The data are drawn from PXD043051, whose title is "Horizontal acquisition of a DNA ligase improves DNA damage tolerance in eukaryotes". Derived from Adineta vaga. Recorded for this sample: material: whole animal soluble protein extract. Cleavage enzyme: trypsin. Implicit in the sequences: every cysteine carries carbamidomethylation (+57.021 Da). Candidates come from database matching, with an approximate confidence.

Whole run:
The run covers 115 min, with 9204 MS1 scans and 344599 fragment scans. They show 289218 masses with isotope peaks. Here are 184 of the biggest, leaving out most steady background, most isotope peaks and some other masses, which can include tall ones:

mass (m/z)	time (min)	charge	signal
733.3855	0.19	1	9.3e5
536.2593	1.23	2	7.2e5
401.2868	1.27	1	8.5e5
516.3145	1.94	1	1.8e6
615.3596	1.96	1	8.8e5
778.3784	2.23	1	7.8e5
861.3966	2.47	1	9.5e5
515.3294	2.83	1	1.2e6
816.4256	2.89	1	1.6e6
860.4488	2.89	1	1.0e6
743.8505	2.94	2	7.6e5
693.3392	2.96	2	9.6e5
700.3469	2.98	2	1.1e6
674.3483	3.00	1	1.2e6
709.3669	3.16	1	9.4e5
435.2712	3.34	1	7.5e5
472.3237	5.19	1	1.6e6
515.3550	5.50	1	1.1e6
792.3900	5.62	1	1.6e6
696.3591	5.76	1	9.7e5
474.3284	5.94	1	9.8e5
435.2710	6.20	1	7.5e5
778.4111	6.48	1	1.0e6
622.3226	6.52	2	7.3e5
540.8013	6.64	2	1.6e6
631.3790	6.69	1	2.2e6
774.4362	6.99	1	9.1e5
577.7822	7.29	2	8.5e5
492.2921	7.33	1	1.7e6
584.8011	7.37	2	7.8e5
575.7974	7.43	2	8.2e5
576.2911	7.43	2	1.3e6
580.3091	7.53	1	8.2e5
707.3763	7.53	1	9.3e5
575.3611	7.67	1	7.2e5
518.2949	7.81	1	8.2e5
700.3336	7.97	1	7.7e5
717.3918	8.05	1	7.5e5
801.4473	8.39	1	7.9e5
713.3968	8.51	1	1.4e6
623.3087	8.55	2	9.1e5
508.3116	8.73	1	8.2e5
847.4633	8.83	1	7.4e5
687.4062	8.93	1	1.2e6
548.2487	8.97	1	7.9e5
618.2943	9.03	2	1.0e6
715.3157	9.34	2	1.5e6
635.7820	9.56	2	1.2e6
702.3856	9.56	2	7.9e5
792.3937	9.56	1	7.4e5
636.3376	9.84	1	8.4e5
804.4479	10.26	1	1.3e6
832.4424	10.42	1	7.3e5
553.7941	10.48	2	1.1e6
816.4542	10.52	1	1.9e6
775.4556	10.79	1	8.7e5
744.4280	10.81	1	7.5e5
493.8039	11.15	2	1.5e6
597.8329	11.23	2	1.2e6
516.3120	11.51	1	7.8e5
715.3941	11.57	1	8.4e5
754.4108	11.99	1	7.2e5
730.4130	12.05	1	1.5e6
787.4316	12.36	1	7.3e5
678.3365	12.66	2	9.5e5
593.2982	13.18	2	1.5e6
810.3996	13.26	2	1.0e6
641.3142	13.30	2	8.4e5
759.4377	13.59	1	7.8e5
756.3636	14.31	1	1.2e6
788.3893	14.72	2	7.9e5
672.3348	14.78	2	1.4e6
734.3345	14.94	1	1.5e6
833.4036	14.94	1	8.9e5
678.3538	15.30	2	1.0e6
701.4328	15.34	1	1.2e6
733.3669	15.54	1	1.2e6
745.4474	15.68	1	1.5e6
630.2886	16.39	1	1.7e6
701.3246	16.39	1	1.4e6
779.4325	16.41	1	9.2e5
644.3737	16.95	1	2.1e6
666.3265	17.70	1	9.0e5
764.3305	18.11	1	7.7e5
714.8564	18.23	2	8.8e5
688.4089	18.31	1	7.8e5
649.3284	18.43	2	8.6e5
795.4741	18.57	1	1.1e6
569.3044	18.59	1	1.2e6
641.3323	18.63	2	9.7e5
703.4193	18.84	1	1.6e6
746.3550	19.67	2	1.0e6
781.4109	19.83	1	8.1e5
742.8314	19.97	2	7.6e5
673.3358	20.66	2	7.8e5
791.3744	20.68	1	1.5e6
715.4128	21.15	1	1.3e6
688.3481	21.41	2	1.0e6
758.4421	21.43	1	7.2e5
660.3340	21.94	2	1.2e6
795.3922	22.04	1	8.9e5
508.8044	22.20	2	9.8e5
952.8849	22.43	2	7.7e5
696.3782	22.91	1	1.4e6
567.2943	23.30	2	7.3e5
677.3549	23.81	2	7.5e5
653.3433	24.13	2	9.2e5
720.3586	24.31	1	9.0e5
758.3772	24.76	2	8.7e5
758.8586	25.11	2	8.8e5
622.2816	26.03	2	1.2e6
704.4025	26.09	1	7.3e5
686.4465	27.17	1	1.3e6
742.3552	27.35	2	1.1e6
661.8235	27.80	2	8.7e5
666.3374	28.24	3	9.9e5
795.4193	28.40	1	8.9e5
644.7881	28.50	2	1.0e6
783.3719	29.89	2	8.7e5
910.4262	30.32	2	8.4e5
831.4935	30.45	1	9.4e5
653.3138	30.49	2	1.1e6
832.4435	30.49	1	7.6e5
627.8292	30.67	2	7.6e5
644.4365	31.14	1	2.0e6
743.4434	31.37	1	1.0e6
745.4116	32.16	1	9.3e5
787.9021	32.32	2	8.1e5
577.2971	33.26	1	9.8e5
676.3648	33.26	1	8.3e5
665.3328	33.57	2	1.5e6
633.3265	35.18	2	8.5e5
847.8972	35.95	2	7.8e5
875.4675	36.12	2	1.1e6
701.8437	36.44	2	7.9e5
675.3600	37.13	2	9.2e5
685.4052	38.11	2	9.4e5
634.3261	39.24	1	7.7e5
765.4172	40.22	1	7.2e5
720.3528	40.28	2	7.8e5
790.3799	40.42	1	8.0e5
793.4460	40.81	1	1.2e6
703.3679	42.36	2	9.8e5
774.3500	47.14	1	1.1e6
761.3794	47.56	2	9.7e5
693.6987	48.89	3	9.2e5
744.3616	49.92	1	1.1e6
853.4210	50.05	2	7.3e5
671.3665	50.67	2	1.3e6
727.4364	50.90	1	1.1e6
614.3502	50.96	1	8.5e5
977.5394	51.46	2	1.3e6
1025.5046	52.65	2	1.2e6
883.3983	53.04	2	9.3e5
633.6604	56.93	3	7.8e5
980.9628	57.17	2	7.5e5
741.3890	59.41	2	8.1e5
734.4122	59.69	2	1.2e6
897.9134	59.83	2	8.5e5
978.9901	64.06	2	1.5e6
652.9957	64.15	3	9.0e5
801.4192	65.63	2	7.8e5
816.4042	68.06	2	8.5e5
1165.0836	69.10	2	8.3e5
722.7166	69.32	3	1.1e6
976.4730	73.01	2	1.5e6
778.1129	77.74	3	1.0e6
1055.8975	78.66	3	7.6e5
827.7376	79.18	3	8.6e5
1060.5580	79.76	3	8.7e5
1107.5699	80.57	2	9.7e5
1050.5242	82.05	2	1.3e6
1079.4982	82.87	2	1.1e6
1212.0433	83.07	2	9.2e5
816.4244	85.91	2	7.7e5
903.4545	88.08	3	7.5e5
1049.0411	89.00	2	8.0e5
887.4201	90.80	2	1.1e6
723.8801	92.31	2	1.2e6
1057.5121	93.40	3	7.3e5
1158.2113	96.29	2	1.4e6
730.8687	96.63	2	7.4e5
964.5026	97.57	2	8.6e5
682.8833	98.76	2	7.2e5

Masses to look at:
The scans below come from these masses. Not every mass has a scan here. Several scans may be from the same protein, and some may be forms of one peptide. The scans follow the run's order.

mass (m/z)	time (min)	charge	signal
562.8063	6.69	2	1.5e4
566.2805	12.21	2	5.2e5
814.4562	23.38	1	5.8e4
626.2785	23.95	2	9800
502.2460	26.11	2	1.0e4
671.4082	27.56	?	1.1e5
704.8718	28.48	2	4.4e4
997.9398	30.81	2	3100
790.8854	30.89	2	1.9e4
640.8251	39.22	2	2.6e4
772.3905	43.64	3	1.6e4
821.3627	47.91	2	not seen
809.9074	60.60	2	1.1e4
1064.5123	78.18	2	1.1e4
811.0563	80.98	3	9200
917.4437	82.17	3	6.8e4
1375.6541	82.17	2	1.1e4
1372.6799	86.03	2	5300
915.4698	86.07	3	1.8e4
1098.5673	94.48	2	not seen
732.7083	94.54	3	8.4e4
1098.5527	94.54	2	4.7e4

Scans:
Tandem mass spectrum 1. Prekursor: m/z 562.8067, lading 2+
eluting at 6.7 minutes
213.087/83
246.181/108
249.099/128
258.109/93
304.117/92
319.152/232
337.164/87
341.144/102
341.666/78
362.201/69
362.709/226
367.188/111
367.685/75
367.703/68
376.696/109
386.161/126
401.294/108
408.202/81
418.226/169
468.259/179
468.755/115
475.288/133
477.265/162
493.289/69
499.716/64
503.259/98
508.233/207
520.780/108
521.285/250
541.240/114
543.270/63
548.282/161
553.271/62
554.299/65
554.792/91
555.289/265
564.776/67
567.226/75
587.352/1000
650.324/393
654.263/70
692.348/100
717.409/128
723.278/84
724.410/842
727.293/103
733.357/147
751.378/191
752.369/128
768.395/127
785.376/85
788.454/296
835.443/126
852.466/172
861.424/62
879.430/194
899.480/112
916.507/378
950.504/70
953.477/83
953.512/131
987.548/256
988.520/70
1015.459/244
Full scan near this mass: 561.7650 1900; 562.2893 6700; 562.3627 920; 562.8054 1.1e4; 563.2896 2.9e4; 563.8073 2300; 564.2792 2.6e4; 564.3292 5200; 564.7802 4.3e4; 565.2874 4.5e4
Potential peptides:
  HAQAIETQVK (very high)
Ions assigned: 650.324 b6; 916.507 y8; 788.454 y7; 987.548 y9; 521.285 b5; 319.152 b3-H2O; 879.430 b8; 751.378 b7; 733.357 b7-H2O; 475.288 y4; 717.409 y6; 899.480 y8-NH3; 367.188 b7-H2O++; 246.181 y2; 337.164 b3; 408.202 b4; 493.289 a5; 554.299 p-NH3++; 861.424 b8-H2O

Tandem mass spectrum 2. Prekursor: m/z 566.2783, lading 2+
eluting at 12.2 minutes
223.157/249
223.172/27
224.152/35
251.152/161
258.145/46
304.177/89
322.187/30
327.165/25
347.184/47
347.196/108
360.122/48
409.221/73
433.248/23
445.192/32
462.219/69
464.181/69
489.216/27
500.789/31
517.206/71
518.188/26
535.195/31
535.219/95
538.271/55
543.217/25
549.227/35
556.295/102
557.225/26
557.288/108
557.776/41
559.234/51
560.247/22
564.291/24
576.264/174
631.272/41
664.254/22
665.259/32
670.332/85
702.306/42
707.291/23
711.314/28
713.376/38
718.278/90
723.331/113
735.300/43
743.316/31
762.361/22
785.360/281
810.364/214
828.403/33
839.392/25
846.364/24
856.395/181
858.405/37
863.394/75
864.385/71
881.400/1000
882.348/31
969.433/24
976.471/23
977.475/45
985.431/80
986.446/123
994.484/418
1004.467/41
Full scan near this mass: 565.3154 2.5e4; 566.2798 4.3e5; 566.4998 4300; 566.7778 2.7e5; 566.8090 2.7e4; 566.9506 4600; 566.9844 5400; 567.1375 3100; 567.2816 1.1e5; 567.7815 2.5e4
Potential peptides: not identified

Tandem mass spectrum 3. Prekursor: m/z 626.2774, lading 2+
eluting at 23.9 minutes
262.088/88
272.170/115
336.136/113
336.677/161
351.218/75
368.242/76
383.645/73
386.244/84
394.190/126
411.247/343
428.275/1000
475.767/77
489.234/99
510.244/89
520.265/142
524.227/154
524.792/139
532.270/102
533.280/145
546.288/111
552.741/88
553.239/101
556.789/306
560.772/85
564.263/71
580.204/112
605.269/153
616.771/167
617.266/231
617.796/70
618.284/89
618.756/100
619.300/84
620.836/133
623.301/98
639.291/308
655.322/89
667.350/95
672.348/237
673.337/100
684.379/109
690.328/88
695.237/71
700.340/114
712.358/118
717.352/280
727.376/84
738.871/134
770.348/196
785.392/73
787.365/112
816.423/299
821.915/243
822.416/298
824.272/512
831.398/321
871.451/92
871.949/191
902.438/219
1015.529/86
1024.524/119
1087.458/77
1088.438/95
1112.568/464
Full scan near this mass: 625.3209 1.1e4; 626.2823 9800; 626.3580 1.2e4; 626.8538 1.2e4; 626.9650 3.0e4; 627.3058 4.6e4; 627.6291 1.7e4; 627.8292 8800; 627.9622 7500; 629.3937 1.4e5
Potential peptides:
  FGMEDEDPRR (very high)
Ions assigned: 428.275 y3; 824.272 b7; 411.247 y3-NH3; 672.348 y5; 617.266 p-H2O++; 770.348 y6-NH3; 336.677 y5++; 524.227 y8++; 394.190 y6++; 336.136 b3; 580.204 b5; 787.365 y6; 553.239 y9++ isotope; 655.322 y5-NH3; 552.741 y9++; 1087.458 y9-NH3

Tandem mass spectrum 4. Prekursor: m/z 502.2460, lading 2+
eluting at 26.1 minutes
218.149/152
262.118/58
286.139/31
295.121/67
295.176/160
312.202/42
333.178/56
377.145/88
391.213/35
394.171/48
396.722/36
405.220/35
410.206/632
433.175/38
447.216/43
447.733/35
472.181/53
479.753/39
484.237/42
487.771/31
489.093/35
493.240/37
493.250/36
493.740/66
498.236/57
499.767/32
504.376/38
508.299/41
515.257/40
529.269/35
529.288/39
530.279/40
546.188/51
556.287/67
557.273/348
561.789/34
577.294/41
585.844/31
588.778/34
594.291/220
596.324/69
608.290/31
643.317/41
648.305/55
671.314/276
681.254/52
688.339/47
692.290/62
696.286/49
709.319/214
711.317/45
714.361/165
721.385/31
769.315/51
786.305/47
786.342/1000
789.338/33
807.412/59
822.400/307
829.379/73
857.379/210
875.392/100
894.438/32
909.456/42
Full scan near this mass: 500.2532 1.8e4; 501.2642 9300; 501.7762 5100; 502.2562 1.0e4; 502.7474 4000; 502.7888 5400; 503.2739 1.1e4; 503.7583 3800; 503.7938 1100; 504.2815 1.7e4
Potential peptides: none found

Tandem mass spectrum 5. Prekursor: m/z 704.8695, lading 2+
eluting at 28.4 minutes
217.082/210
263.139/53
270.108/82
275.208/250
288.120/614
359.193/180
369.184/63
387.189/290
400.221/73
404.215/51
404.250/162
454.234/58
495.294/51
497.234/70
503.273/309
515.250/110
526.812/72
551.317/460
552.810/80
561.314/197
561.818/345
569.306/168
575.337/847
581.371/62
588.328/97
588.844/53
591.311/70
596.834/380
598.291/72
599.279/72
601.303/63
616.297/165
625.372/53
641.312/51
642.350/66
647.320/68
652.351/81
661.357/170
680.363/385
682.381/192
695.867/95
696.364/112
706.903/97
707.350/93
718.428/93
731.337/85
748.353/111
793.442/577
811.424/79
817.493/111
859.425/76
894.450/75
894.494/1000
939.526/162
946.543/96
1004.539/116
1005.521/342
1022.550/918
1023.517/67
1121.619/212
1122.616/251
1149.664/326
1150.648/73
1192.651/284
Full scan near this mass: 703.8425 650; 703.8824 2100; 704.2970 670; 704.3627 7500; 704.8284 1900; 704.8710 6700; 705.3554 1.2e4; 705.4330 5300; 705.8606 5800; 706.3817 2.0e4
Potential peptides:
  SEAVQTLEFEKK (very high)
Ions assigned: 894.494 y7; 1022.550 y8; 288.120 b3; 793.442 y6; 551.317 y4; 680.363 y5; 596.834 y10++; 1005.521 y8-NH3; 503.273 y8-NH3++; 387.189 b4; 1192.651 y10; 1122.616 y9 isotope; 275.208 y2; 1121.619 y9; 217.082 b2; 561.314 y9++; 359.193 a4; 661.357 y11++; 616.297 b6; 404.250 y3; 1004.539 y8-H2O; 696.364 p-NH3++; 515.250 b5; 588.328 y10-NH3++; 695.867 p-H2O++; 270.108 b3-H2O; 652.351 y11-H2O++; 552.810 y9-NH3++; 400.221 internal AVQT; 598.291 b6-H2O; 497.234 b5-H2O; 369.184 b4-H2O

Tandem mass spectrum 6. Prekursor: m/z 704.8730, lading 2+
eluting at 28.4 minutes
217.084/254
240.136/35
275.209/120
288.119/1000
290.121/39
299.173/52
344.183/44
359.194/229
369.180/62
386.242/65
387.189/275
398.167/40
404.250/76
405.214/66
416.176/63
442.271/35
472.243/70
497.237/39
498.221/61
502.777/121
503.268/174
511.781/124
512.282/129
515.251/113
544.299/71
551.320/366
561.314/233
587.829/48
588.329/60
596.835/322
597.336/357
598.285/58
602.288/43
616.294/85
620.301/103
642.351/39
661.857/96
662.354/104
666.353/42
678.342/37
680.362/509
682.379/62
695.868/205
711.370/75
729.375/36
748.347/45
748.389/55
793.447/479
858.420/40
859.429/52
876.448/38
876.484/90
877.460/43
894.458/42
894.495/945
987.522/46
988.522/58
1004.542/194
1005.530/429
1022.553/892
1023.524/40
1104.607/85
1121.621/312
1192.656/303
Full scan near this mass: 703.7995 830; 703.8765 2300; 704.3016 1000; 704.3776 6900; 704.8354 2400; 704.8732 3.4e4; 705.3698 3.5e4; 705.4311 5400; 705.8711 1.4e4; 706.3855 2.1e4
Same precursor as scan 5 and at about the same time. Shared peaks include scan 5's y5, y6, y7, y8, y9, y9++, y10 and y10++.
Potential peptides:
  SEAVQTLEFEKK (very high)
Ions assigned: 288.119 b3; 894.495 y7; 1022.553 y8; 680.362 y5; 793.447 y6; 1005.530 y8-NH3; 551.320 y4; 597.336 y10++ isotope; 596.835 y10++; 1121.621 y9; 1192.656 y10; 387.189 b4; 217.084 b2; 561.314 y9++; 359.194 a4; 695.868 p-H2O++; 1004.542 y8-H2O; 503.268 y8-NH3++; 512.282 y8++ isotope; 511.781 y8++; 502.777 y8-H2O++; 275.209 y2; 515.251 b5; 662.354 y5-H2O; 876.484 y7-H2O; 616.294 b6; 1104.607 y9-NH3; 404.250 y3; 711.370 b7-H2O; 472.243 internal QTLE; 405.214 internal FEK; 386.242 y3-H2O; 369.180 b4-H2O; 498.221 b5-NH3; 588.329 y10-H2O++ isotope; 598.285 b6-H2O; 299.173 internal AVQ; 587.829 y10-H2O++; 344.183 internal TLE; 877.460 y7-NH3; 858.420 b8; 497.237 b5-H2O; 729.375 b7

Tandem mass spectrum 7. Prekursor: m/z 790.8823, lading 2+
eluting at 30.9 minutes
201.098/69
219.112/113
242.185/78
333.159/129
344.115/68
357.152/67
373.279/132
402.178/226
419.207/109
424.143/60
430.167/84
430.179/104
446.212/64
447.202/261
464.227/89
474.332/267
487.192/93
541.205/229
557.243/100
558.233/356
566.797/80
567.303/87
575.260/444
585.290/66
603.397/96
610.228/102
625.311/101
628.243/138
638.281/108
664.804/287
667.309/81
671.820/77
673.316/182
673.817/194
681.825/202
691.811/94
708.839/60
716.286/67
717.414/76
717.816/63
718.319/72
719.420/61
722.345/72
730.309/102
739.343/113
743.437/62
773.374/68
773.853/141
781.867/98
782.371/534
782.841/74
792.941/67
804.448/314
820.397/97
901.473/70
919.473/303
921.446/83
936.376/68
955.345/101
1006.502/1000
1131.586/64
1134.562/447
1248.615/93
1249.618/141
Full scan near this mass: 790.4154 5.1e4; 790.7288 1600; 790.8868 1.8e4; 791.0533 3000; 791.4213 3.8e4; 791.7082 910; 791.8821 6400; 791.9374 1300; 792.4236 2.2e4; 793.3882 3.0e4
Potential peptides:
  FANNQSDSDQTIIK (very high)
Ions assigned: 1006.502 y9; 782.371 p-NH3++; 1134.562 y10; 575.260 b5; 558.233 b5-NH3; 804.448 y7; 919.473 y8; 474.332 y4; 447.202 b4; 681.825 y12++; 673.817 y12-NH3++ isotope; 673.316 y12-NH3++; 1249.618 y11 isotope; 373.279 y3; 333.159 b3; 219.112 b2; 419.207 a4; 557.243 b5-H2O; 781.867 p-H2O++; 1248.615 y11; 430.167 b4-NH3; 242.185 y2-H2O; 717.414 y6; 901.473 y8-H2O; 201.098 b2-H2O; 357.152 internal NNQ; 708.839 y13-NH3++

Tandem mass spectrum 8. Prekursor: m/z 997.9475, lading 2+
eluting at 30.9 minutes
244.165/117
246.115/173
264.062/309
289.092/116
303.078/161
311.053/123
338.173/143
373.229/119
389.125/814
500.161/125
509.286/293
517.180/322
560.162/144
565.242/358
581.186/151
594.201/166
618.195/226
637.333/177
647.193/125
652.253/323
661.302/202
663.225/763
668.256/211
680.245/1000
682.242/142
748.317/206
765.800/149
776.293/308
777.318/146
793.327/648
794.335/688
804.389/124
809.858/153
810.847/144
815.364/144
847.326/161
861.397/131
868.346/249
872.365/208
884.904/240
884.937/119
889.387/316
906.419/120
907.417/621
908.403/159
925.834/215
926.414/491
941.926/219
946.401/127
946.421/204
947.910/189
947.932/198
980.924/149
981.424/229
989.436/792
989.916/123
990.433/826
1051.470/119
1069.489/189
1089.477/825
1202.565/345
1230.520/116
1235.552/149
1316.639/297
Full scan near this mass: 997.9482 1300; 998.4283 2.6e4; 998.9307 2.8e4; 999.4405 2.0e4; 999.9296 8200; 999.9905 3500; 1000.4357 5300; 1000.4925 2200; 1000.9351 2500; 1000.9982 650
Potential peptides:
  NNCQYLIYCEQHQPK (very high)
Ions assigned: 680.245 b5; 1089.477 y8; 389.125 b3; 989.436 p-NH3++; 663.225 b5-NH3; 793.327 b6; 926.414 y7; 565.242 internal CQYL; 1202.565 y9; 652.253 a5; 517.180 b4; 889.387 b7-NH3; 776.293 b6-NH3; 509.286 y4; 1069.489 b8; 637.333 y5; 908.403 y7-H2O; 500.161 b4-NH3; 906.419 b7; 1051.470 b8-H2O; 244.165 y2

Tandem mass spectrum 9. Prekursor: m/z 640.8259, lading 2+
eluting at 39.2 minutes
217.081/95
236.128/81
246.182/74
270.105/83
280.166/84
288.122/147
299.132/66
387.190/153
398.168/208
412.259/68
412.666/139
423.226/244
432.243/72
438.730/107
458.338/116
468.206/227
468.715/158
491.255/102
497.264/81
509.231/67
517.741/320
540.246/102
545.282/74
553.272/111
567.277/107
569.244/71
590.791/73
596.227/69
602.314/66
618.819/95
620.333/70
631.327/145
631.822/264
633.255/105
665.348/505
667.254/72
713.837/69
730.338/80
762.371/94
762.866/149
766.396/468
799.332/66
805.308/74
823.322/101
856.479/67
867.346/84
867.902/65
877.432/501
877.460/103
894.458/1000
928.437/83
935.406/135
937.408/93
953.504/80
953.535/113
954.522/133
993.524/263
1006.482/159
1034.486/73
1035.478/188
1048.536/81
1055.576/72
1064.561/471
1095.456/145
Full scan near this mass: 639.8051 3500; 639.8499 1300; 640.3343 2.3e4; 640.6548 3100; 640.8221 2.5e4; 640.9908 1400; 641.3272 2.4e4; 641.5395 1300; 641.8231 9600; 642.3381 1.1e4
Relative to scan 5, this peptide measures about 128.09 Da lighter. Shared peaks include that scan's b2, b3 and b4. Shifted by that mass: that scan's y4 to 423.226 (y3 here), y6 to 665.348 (y5 here), y7 to 766.396 (y6 here), y8 to 894.458 (y7 here), y9 to 993.524 (y8 here).
Potential peptides:
  SEAVQTLEFEK (very high)
Ions assigned: 894.458 y7; 665.348 y5; 877.432 y7-NH3; 1064.561 y9; 766.396 y6; 631.822 p-H2O++; 993.524 y8; 423.226 y3; 387.190 b4; 288.122 b3; 438.730 y7-H2O++; 217.081 b2; 270.105 b3-H2O; 497.264 y8++

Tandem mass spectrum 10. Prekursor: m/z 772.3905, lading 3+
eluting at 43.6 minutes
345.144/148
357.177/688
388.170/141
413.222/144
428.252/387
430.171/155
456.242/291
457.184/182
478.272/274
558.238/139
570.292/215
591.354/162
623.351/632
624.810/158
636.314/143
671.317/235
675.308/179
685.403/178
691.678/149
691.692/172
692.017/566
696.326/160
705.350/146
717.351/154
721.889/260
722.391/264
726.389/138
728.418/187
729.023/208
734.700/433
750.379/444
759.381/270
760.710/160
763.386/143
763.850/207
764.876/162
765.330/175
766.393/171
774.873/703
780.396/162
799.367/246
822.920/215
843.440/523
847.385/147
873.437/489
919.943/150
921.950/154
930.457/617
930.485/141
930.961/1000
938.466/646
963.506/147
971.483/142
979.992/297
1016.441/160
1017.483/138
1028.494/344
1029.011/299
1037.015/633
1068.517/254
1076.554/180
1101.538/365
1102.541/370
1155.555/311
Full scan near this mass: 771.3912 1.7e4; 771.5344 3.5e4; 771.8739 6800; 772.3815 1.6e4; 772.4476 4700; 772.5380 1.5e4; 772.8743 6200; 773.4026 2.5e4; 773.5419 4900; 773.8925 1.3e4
Potential peptides:
  LENVNTSDKETQIDHISMLK (very high)
Ions assigned: 930.961 y16++ isotope; 357.177 b3; 1037.015 y18++; 930.457 y16++; 843.440 y7; 873.437 y15++; 734.700 y19+++; 428.252 a4; 1101.538 y19++; 1028.494 b18++; 979.992 y17++; 456.242 b4; 478.272 y4; 722.391 y12++ isotope; 721.889 y12++; 671.317 b12-H2O++; 570.292 b5; 822.920 y14++; 728.418 y6; 766.393 p-H2O+++; 591.354 y5; 921.950 y16-NH3++; 691.678 y18+++; 413.222 y7-H2O++; 971.483 y17-NH3++

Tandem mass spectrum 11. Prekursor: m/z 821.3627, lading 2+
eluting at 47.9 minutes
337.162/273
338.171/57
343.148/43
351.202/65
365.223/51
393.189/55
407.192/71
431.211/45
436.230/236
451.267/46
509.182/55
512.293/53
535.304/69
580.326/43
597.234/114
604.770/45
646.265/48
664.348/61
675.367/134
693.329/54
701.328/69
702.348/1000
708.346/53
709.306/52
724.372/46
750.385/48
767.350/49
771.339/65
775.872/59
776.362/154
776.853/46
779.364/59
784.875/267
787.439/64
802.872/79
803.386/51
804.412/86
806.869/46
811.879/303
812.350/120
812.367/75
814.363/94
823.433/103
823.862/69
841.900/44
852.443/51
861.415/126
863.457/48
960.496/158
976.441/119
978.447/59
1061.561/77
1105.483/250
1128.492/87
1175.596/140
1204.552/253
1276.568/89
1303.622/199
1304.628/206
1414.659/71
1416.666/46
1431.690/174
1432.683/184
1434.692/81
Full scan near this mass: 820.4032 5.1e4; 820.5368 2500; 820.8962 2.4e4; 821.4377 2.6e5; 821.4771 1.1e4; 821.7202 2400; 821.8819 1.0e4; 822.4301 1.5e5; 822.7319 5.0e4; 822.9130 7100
Potential peptides: unknown
Seems to contain ions of: AHQVVEDGYEFFAK (2+), giving 337.162 b3; 436.230 b4; 779.364 b7; 861.415 y7; 976.441 y8; 1105.483 y9; 1128.492 b10; 1204.552 y10; 1303.622 y11

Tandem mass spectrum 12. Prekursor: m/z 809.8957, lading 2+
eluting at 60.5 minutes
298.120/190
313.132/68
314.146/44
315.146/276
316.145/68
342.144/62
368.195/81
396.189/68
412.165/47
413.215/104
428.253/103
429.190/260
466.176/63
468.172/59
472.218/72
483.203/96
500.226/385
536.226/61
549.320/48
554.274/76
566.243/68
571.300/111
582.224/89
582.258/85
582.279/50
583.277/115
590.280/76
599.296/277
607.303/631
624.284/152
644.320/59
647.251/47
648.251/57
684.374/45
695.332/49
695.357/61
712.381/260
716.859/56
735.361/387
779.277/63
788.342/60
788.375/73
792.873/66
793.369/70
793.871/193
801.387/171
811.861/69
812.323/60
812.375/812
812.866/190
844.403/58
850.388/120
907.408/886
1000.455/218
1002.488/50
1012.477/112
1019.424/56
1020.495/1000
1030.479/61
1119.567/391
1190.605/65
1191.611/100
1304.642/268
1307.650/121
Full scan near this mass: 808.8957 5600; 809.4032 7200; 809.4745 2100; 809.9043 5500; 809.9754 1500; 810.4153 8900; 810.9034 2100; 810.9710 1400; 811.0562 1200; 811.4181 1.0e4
Potential peptides:
  WQNAVLGN[+0.9840]QPGMFR (high)
Ions assigned: 1020.495 y9; 907.408 y8; 607.303 y5; 1119.567 y10; 735.361 y6; 500.226 b4; 599.296 b5; 315.146 b2; 1304.642 y12; 429.190 b3; 712.381 b6; 298.120 b2-NH3; 801.387 p-NH3++; 850.388 y7; 1012.477 b9; 571.300 a5; 413.215 internal QNAV; 483.203 b4-NH3; 590.280 y5-NH3; 1190.605 y11; 695.357 b6-NH3; 644.320 y12-NH3++; 716.859 y13++; 412.165 b3-NH3; 314.146 internal QNA

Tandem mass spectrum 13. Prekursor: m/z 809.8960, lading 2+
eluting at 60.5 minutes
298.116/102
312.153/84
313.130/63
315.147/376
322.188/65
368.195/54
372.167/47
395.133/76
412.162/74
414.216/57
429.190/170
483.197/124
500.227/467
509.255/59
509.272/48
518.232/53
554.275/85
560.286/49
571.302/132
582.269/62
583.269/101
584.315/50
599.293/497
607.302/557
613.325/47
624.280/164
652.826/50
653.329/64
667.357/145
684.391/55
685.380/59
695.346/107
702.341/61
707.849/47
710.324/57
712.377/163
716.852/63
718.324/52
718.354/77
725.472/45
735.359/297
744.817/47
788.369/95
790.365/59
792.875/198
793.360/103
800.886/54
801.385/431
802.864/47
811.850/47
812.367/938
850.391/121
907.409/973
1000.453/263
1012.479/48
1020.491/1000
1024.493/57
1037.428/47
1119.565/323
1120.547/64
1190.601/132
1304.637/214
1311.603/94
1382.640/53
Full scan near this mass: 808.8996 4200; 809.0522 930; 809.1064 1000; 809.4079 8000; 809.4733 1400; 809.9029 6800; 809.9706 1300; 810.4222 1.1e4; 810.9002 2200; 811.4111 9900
Same precursor as scan 12 and at about the same time. Shared peaks include scan 12's y6, y7, y8, y9, y10, y11, y12 and y13++.
Potential peptides:
  WQNAVLGN[+0.9840]QPGMFR (very high)
Ions assigned: 1020.491 y9; 907.409 y8; 607.302 y5; 599.293 b5; 500.227 b4; 801.385 p-NH3++; 315.147 b2; 1119.565 y10; 735.359 y6; 1304.637 y12; 429.190 b3; 712.377 b6; 1190.601 y11; 571.302 a5; 483.197 b4-NH3; 850.391 y7; 695.346 b6-NH3; 298.116 b2-NH3; 412.162 b3-NH3; 322.188 y2; 653.329 y12++ isotope; 716.852 y13++; 582.269 b5-NH3; 800.886 p-H2O++; 718.324 y6-NH3; 652.826 y12++; 560.286 y10++; 1012.479 b9

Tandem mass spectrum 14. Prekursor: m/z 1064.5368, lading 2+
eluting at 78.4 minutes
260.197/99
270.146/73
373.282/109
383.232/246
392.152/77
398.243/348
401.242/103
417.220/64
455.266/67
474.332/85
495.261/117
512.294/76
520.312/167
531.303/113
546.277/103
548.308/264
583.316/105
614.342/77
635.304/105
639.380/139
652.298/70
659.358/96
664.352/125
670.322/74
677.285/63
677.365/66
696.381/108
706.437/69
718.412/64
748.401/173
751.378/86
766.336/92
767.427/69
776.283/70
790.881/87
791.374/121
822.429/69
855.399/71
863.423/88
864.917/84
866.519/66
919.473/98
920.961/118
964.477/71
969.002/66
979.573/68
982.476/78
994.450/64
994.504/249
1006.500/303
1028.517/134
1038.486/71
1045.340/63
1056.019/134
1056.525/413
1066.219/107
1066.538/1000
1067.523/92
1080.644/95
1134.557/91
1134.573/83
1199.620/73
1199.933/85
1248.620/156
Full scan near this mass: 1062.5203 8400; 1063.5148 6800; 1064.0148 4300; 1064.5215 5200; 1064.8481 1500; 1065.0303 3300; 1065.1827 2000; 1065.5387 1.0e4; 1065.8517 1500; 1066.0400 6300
Against scan 7, this peptide measures about 547.31 Da heavier. Shared peaks include that scan's y3, y4, y8, y9, y10 and y11. Shifted by that mass: that scan's b4 to 994.504 (b9 here).
Potential peptides:
  SLSLFFANNQSDSDQTIIK (very high)
Ions assigned: 1006.500 y9; 548.308 b5; 994.504 b9; 383.232 b4-H2O; 748.401 b7-H2O; 520.312 a5; 1248.620 y11; 1056.019 p-NH3++; 920.961 y16++; 495.261 internal SLFF; 373.282 y3; 401.242 b4; 260.197 y2; 919.473 y8; 1134.557 y10; 863.423 b8-NH3; 790.881 y14++; 474.332 y4; 270.146 b3-H2O; 855.399 y15-H2O++; 964.477 y17++; 677.365 b6-H2O

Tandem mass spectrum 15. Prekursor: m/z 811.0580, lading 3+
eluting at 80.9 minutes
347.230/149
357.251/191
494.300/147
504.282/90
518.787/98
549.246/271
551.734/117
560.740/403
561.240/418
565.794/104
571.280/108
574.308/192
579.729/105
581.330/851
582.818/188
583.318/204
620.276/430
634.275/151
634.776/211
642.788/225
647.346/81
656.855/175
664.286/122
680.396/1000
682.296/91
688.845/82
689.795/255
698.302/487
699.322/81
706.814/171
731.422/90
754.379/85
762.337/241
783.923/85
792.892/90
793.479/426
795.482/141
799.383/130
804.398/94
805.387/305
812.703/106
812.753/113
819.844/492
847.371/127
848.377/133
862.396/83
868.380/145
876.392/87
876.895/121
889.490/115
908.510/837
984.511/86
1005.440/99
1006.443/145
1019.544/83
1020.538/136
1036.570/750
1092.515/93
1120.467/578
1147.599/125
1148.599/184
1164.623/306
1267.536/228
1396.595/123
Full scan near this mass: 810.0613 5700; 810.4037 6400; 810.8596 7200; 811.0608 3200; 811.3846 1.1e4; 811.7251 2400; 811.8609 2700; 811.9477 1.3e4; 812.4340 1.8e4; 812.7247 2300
Potential peptides: unidentified

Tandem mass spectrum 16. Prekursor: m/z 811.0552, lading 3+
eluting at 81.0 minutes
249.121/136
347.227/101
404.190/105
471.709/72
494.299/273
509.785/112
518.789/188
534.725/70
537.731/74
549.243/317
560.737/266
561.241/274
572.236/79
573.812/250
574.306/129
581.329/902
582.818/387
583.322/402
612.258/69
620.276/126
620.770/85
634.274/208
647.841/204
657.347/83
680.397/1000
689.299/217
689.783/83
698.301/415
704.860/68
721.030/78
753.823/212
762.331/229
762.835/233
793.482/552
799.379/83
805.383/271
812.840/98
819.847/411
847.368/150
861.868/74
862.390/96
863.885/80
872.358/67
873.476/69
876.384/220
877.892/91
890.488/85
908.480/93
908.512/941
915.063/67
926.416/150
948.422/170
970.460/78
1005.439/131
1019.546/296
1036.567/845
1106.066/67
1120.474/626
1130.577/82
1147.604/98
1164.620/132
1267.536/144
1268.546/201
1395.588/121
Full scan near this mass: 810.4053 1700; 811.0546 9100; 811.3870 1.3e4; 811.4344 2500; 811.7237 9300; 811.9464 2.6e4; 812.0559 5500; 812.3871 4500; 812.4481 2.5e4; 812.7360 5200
Potential peptides: no reliable match

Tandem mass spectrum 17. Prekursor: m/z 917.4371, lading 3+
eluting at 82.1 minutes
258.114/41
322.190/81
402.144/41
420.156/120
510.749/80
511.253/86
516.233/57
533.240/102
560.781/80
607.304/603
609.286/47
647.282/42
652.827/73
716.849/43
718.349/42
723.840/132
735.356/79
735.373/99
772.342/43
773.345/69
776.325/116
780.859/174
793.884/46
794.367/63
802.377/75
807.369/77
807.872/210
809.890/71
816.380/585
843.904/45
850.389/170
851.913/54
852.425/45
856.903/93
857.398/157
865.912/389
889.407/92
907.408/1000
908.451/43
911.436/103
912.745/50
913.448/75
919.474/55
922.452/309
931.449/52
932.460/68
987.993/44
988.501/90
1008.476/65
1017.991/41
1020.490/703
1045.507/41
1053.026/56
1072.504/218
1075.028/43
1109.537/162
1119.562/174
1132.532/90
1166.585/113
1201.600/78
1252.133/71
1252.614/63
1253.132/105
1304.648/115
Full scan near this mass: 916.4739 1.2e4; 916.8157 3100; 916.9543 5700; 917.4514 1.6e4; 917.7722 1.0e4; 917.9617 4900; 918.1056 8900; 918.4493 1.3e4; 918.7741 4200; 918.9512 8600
Relative to scan 13, the neutral mass is about 1131.51 Da heavier. Shared peaks include that scan's y6, y7, y8, y9, y10, y12, y12++ and y13++.
Potential peptides:
  SCTALNEIDKWQNAVLGN[+0.9840]QPGMFR (high)
Ions assigned: 907.408 y8; 1020.490 y9; 607.304 y5; 816.380 b14++; 865.912 b15++; 922.452 b16++; 1072.504 b19++; 807.872 b14-NH3++; 780.859 b13++; 1119.562 y10; 850.389 y7; 1109.537 y19++; 857.398 b15-NH3++; 723.840 b12++; 420.156 b4; 776.325 b7; 1304.648 y12; 911.436 p-H2O+++; 533.240 b5; 856.903 b15-H2O++; 889.407 b8; 988.501 y17++ isotope; 1132.532 b10; 511.253 y9++ isotope; 322.190 y2; 510.749 y9++; 735.356 y6; 1201.600 y21++; 807.369 b14-H2O++; 913.448 b16-H2O++; 652.827 y12++; 1252.133 y22++; 809.890 y14++; 1008.476 b18++; 931.449 y16++; 987.993 y17++; 716.849 y13++; 772.342 b13-NH3++; 647.282 b6; 402.144 b4-H2O

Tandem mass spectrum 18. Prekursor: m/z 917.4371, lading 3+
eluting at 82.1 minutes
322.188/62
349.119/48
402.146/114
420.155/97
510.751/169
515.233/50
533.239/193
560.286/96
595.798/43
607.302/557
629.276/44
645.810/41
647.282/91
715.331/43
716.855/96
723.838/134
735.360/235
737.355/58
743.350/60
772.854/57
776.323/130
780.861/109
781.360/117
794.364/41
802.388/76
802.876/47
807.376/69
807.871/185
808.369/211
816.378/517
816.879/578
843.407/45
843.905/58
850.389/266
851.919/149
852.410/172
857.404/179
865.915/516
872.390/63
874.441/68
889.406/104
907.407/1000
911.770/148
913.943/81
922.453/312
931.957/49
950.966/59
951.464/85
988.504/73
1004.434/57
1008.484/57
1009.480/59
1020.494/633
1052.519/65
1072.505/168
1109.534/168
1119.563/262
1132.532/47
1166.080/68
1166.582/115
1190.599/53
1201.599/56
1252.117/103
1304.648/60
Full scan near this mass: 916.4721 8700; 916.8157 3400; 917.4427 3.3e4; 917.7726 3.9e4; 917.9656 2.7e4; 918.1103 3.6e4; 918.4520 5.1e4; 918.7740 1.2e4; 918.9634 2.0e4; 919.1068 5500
The same precursor as scan 17 and at about the same time. Shared peaks include scan 17's y9, y9++, y10, y12, y13++, y19++, y21++ and y22++.
Potential peptides:
  SCTALNEIDKWQNAVLGN[+0.9840]QPGMFR (very high)
Ions assigned: 907.407 y8; 1020.494 y9; 816.879 b14++ isotope; 607.302 y5; 816.378 b14++; 865.915 b15++; 922.453 b16++; 850.389 y7; 1119.563 y10; 735.360 y6; 808.369 b14-NH3++ isotope; 533.239 b5; 807.871 b14-NH3++; 857.404 b15-NH3++; 510.751 y9++; 1109.534 y19++; 1072.505 b19++; 911.770 p-NH3+++; 723.838 b12++; 776.323 b7; 781.360 b13++ isotope; 1166.582 y20++ isotope; 402.146 b4-H2O; 780.861 b13++; 889.406 b8; 1252.117 y22++; 420.155 b4; 716.855 y13++; 560.286 y10++; 647.282 b6; 951.464 b17++ isotope; 913.943 b16-NH3++; 807.376 b14-H2O++; 1166.080 y20++; 1052.519 y18++; 872.390 b8-NH3; 322.188 y2; 1304.648 y12; 950.966 b17++; 1004.434 b9; 1008.484 b18++; 1201.599 y21++; 1190.599 y11; 515.233 b5-H2O; 349.119 b3; 1132.532 b10; 629.276 b6-H2O; 715.331 b12-NH3++; 595.798 y11++

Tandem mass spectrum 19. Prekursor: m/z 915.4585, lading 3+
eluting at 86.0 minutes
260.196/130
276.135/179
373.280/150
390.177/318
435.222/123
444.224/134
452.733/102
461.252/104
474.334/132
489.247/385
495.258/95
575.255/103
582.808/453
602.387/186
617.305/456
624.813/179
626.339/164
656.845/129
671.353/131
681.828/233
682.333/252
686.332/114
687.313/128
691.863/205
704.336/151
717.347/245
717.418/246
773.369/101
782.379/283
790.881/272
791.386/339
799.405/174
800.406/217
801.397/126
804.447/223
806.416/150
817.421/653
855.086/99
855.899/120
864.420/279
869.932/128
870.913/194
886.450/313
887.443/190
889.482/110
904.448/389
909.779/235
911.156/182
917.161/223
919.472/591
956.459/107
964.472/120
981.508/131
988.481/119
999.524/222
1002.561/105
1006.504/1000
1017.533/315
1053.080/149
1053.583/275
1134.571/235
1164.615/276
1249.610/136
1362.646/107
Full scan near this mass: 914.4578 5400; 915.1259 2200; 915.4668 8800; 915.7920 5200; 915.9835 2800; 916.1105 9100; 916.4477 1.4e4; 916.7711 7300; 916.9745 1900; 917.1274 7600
Compared with scan 14, this peptide measures about 616.29 Da heavier. Shared peaks include scan 14's y2, y3, y4, y8, y9, y10, y14++ and y17++. Shifted by that mass: that scan's b4 to 1017.533 (b9 here), b5 to 1164.615 (b10 here).
Potential peptides:
  FQNVQSLSLFFANNQSDSDQTIIK (very high)
Ions assigned: 1006.504 y9; 817.421 b7; 919.472 y8; 617.305 b5; 904.448 b8; 489.247 b4; 791.386 y14++ isotope; 390.177 b3; 1017.533 b9; 886.450 b8-H2O; 864.420 y15++; 1164.615 b10; 790.881 y14++; 682.333 y12++ isotope; 717.418 y6; 717.347 y13++; 909.779 p-NH3+++; 1134.571 y10; 681.828 y12++; 804.447 y7; 999.524 b9-H2O; 602.387 y5; 276.135 b2; 624.813 y11++; 799.405 b7-H2O; 704.336 b6; 373.280 y3; 474.334 y4; 260.196 y2; 687.313 b6-NH3; 855.899 y15-NH3++; 964.472 y17++; 686.332 b6-H2O; 1362.646 y12; 461.252 a4; 495.258 internal SLFF

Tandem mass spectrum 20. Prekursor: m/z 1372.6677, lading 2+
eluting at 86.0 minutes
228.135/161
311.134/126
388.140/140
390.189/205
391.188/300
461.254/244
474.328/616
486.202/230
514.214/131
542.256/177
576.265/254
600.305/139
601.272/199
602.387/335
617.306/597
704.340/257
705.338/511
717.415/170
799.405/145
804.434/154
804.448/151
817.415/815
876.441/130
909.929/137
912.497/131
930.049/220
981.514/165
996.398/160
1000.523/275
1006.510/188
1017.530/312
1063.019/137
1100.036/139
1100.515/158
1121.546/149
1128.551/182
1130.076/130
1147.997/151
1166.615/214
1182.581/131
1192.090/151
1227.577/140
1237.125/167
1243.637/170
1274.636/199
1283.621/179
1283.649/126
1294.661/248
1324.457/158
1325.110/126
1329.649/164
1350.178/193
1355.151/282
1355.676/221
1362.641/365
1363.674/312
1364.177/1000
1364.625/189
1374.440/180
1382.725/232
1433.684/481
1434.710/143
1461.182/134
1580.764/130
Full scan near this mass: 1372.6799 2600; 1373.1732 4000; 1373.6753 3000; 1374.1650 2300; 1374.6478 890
Same neutral mass as scan 19, in a different charge state and at about the same time. Shared peaks include scan 19's b7, b9, y4, y5, y6, y7, y9 and y12.
Potential peptides:
  FQNVQSLSLFFANNQSDSDQTIIK (high)
Ions assigned: 1364.177 p-NH3++; 817.415 b7; 474.328 y4; 617.306 b5; 1433.684 y13; 1362.641 y12; 602.387 y5; 1017.530 b9; 1363.674 p-H2O++; 1000.523 b9-NH3; 704.340 b6; 1294.661 b11-NH3; 1382.725 b12; 1006.510 y9; 1128.551 y20++; 717.415 y6; 228.135 internal VQ; 804.448 y7; 799.405 b7-H2O; 1580.764 y14

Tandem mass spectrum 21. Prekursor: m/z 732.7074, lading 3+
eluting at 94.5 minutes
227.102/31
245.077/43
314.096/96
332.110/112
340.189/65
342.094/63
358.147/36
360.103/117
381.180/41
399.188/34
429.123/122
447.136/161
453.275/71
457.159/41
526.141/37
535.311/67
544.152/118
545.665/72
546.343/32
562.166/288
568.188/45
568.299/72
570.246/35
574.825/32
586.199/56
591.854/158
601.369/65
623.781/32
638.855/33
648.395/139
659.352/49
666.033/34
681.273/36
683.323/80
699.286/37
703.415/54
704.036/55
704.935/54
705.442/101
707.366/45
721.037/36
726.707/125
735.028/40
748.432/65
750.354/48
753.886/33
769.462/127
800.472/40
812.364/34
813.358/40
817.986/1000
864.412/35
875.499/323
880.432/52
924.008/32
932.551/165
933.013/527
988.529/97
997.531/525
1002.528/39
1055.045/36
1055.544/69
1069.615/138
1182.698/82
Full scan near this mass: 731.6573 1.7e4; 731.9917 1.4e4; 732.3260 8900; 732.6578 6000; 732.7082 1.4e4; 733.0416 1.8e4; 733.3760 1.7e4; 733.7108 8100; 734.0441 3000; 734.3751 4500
Potential peptides:
  SDEDDPELILHIAFNQIVK (very high)
Ions assigned: 817.986 y14++; 933.013 y16++; 997.531 y17++; 875.499 y15++; 562.166 b5; 932.551 y8; 447.136 b4; 591.854 y10++; 648.395 y11++; 1069.615 y9; 769.462 y13++; 726.707 p-H2O+++; 429.123 b4-H2O; 544.152 b5-H2O; 360.103 internal DED; 332.110 b3; 988.529 y17-H2O++; 314.096 b3-H2O; 1182.698 y10; 1055.544 y18++ isotope; 535.311 y9++; 601.369 y5; 748.432 y6; 340.189 internal PEL; 342.094 internal DED-H2O; 704.935 y12++; 703.415 internal PELILH; 245.077 internal DE; 457.159 internal EDDP; 1055.045 y18++; 623.781 b11-H2O++; 924.008 y16-H2O++; 227.102 internal PE

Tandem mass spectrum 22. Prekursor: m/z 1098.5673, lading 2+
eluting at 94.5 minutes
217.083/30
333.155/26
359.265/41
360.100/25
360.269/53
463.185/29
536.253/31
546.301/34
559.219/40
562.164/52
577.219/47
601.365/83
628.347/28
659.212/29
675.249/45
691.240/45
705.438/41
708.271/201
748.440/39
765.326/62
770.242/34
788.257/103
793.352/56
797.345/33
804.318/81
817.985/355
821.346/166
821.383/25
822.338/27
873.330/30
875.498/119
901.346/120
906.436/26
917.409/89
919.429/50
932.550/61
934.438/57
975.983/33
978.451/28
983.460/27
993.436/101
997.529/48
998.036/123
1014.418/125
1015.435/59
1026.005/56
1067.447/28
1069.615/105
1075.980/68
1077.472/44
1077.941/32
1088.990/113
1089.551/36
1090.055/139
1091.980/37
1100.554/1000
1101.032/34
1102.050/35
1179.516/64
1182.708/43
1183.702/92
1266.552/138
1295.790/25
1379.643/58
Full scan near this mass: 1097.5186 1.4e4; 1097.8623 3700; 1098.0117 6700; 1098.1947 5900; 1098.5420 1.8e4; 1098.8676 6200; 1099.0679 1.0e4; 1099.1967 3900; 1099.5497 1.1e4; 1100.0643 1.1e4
The same neutral mass as scan 21, at another charge and at about the same time. The peaks in common include that scan's y5, y6, y8, y9, y10, y14++, y15++ and y17++.
Potential peptides:
  SDEDDPELILHIAFNQIVK (very high)
Ions assigned: 817.985 y14++; 1090.055 p-NH3++; 1014.418 b9; 901.346 b8; 875.498 y15++; 1069.615 y9; 788.257 b7; 601.365 y5; 932.550 y8; 562.164 b5; 919.429 b16++; 997.529 y17++; 1182.708 y10; 359.265 y3; 748.440 y6; 1089.551 p-H2O++; 770.242 b7-H2O; 975.983 b17++; 659.212 b6; 333.155 internal AFN; 1295.790 y11; 360.100 internal DED

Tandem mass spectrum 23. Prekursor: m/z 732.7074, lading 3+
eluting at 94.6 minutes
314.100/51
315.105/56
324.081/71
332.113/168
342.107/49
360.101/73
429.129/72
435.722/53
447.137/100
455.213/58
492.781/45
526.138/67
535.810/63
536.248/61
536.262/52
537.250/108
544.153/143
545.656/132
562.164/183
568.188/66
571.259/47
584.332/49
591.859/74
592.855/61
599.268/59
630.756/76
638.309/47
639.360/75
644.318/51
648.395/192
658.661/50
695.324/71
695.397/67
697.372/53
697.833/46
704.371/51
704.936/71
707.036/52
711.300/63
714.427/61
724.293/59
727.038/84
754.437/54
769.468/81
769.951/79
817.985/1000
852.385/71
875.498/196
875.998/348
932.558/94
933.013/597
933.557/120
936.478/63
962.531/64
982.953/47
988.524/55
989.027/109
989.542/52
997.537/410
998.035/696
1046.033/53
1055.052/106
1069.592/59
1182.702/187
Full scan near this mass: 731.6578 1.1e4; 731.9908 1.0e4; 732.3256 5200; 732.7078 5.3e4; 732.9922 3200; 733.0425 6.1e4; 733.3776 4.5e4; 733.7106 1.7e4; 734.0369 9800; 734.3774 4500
Same precursor as scan 21 and at about the same time. Shared peaks include scan 21's y11++, y12++, y13++, y14++, y15++, y16++, y17++ and y18++.
Potential peptides:
  SDEDDPELILHIAFNQIVK (very high)
Ions assigned: 817.985 y14++; 998.035 y17++ isotope; 933.013 y16++; 997.537 y17++; 875.998 y15++ isotope; 875.498 y15++; 648.395 y11++; 1182.702 y10; 562.164 b5; 332.113 b3; 544.153 b5-H2O; 989.027 y17-NH3++; 1055.052 y18++; 447.137 b4; 932.558 y8; 727.038 p-NH3+++; 769.468 y13++; 591.859 y10++; 429.129 b4-H2O; 704.936 y12++; 455.213 internal DPEL; 988.524 y17-H2O++; 1046.033 y18-H2O++; 314.100 b3-H2O; 584.332 y5-NH3

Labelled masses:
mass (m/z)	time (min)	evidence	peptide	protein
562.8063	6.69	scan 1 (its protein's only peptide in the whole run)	HAQAIETQVK	t-SNARE coiled-coil homology domain-containing protein (A0A813R4N2) (rests on one peptide)
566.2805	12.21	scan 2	no label	-
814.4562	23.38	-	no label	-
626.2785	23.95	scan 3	FGMEDEDPRR	protein-histidine N-methyltransferase (A0A815LUH7)
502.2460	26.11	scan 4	no label	-
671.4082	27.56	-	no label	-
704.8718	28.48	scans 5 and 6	SEAVQTLEFEKK	Thioredoxin-like protein (A0A813PB33)
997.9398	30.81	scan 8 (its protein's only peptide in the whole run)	NNCQYLIYCEQHQPK	Protein AF-10 (A0A813W2L6) (rests on one peptide)
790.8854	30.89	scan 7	FANNQSDSDQTIIK	Thioredoxin-like protein (A0A813PB33)
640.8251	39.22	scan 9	SEAVQTLEFEK	Thioredoxin-like protein (A0A813PB33)
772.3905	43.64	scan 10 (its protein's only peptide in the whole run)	LENVNTSDKETQIDHISMLK	Phosphate transporter (A0A814G868) (rests on one peptide)
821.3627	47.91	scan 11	no label	-
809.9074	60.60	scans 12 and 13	WQNAVLGN[+0.9840]QPGMFR	Thioredoxin-like protein (A0A813PB33)
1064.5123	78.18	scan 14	SLSLFFANNQSDSDQTIIK	Thioredoxin-like protein (A0A813PB33)
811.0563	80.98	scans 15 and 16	no label	-
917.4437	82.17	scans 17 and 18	SCTALNEIDKWQNAVLGN[+0.9840]QPGMFR	Thioredoxin-like protein (A0A813PB33)
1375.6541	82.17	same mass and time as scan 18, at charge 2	SCTALNEIDKWQNAVLGN[+0.9840]QPGMFR	Thioredoxin-like protein (A0A813PB33)
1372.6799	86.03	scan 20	FQNVQSLSLFFANNQSDSDQTIIK	Thioredoxin-like protein (A0A813PB33)
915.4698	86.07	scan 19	FQNVQSLSLFFANNQSDSDQTIIK	Thioredoxin-like protein (A0A813PB33)
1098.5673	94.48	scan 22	SDEDDPELILHIAFNQIVK	Thioredoxin-like protein (A0A813PB33)
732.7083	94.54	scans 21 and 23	SDEDDPELILHIAFNQIVK	Thioredoxin-like protein (A0A813PB33)
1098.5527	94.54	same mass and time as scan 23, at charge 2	SDEDDPELILHIAFNQIVK	Thioredoxin-like protein (A0A813PB33)

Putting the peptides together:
- Scans 5, 6, 7, 9, 12, 13, 14, 17, 18, 19, 20, 21, 22 and 23: 8 peptides of Thioredoxin-like protein (BJG266_LOCUS1697, A0A813PB33, Adineta steineri). These scans cover residues 126-168, 202-213 and 228-251 of its 279 residues.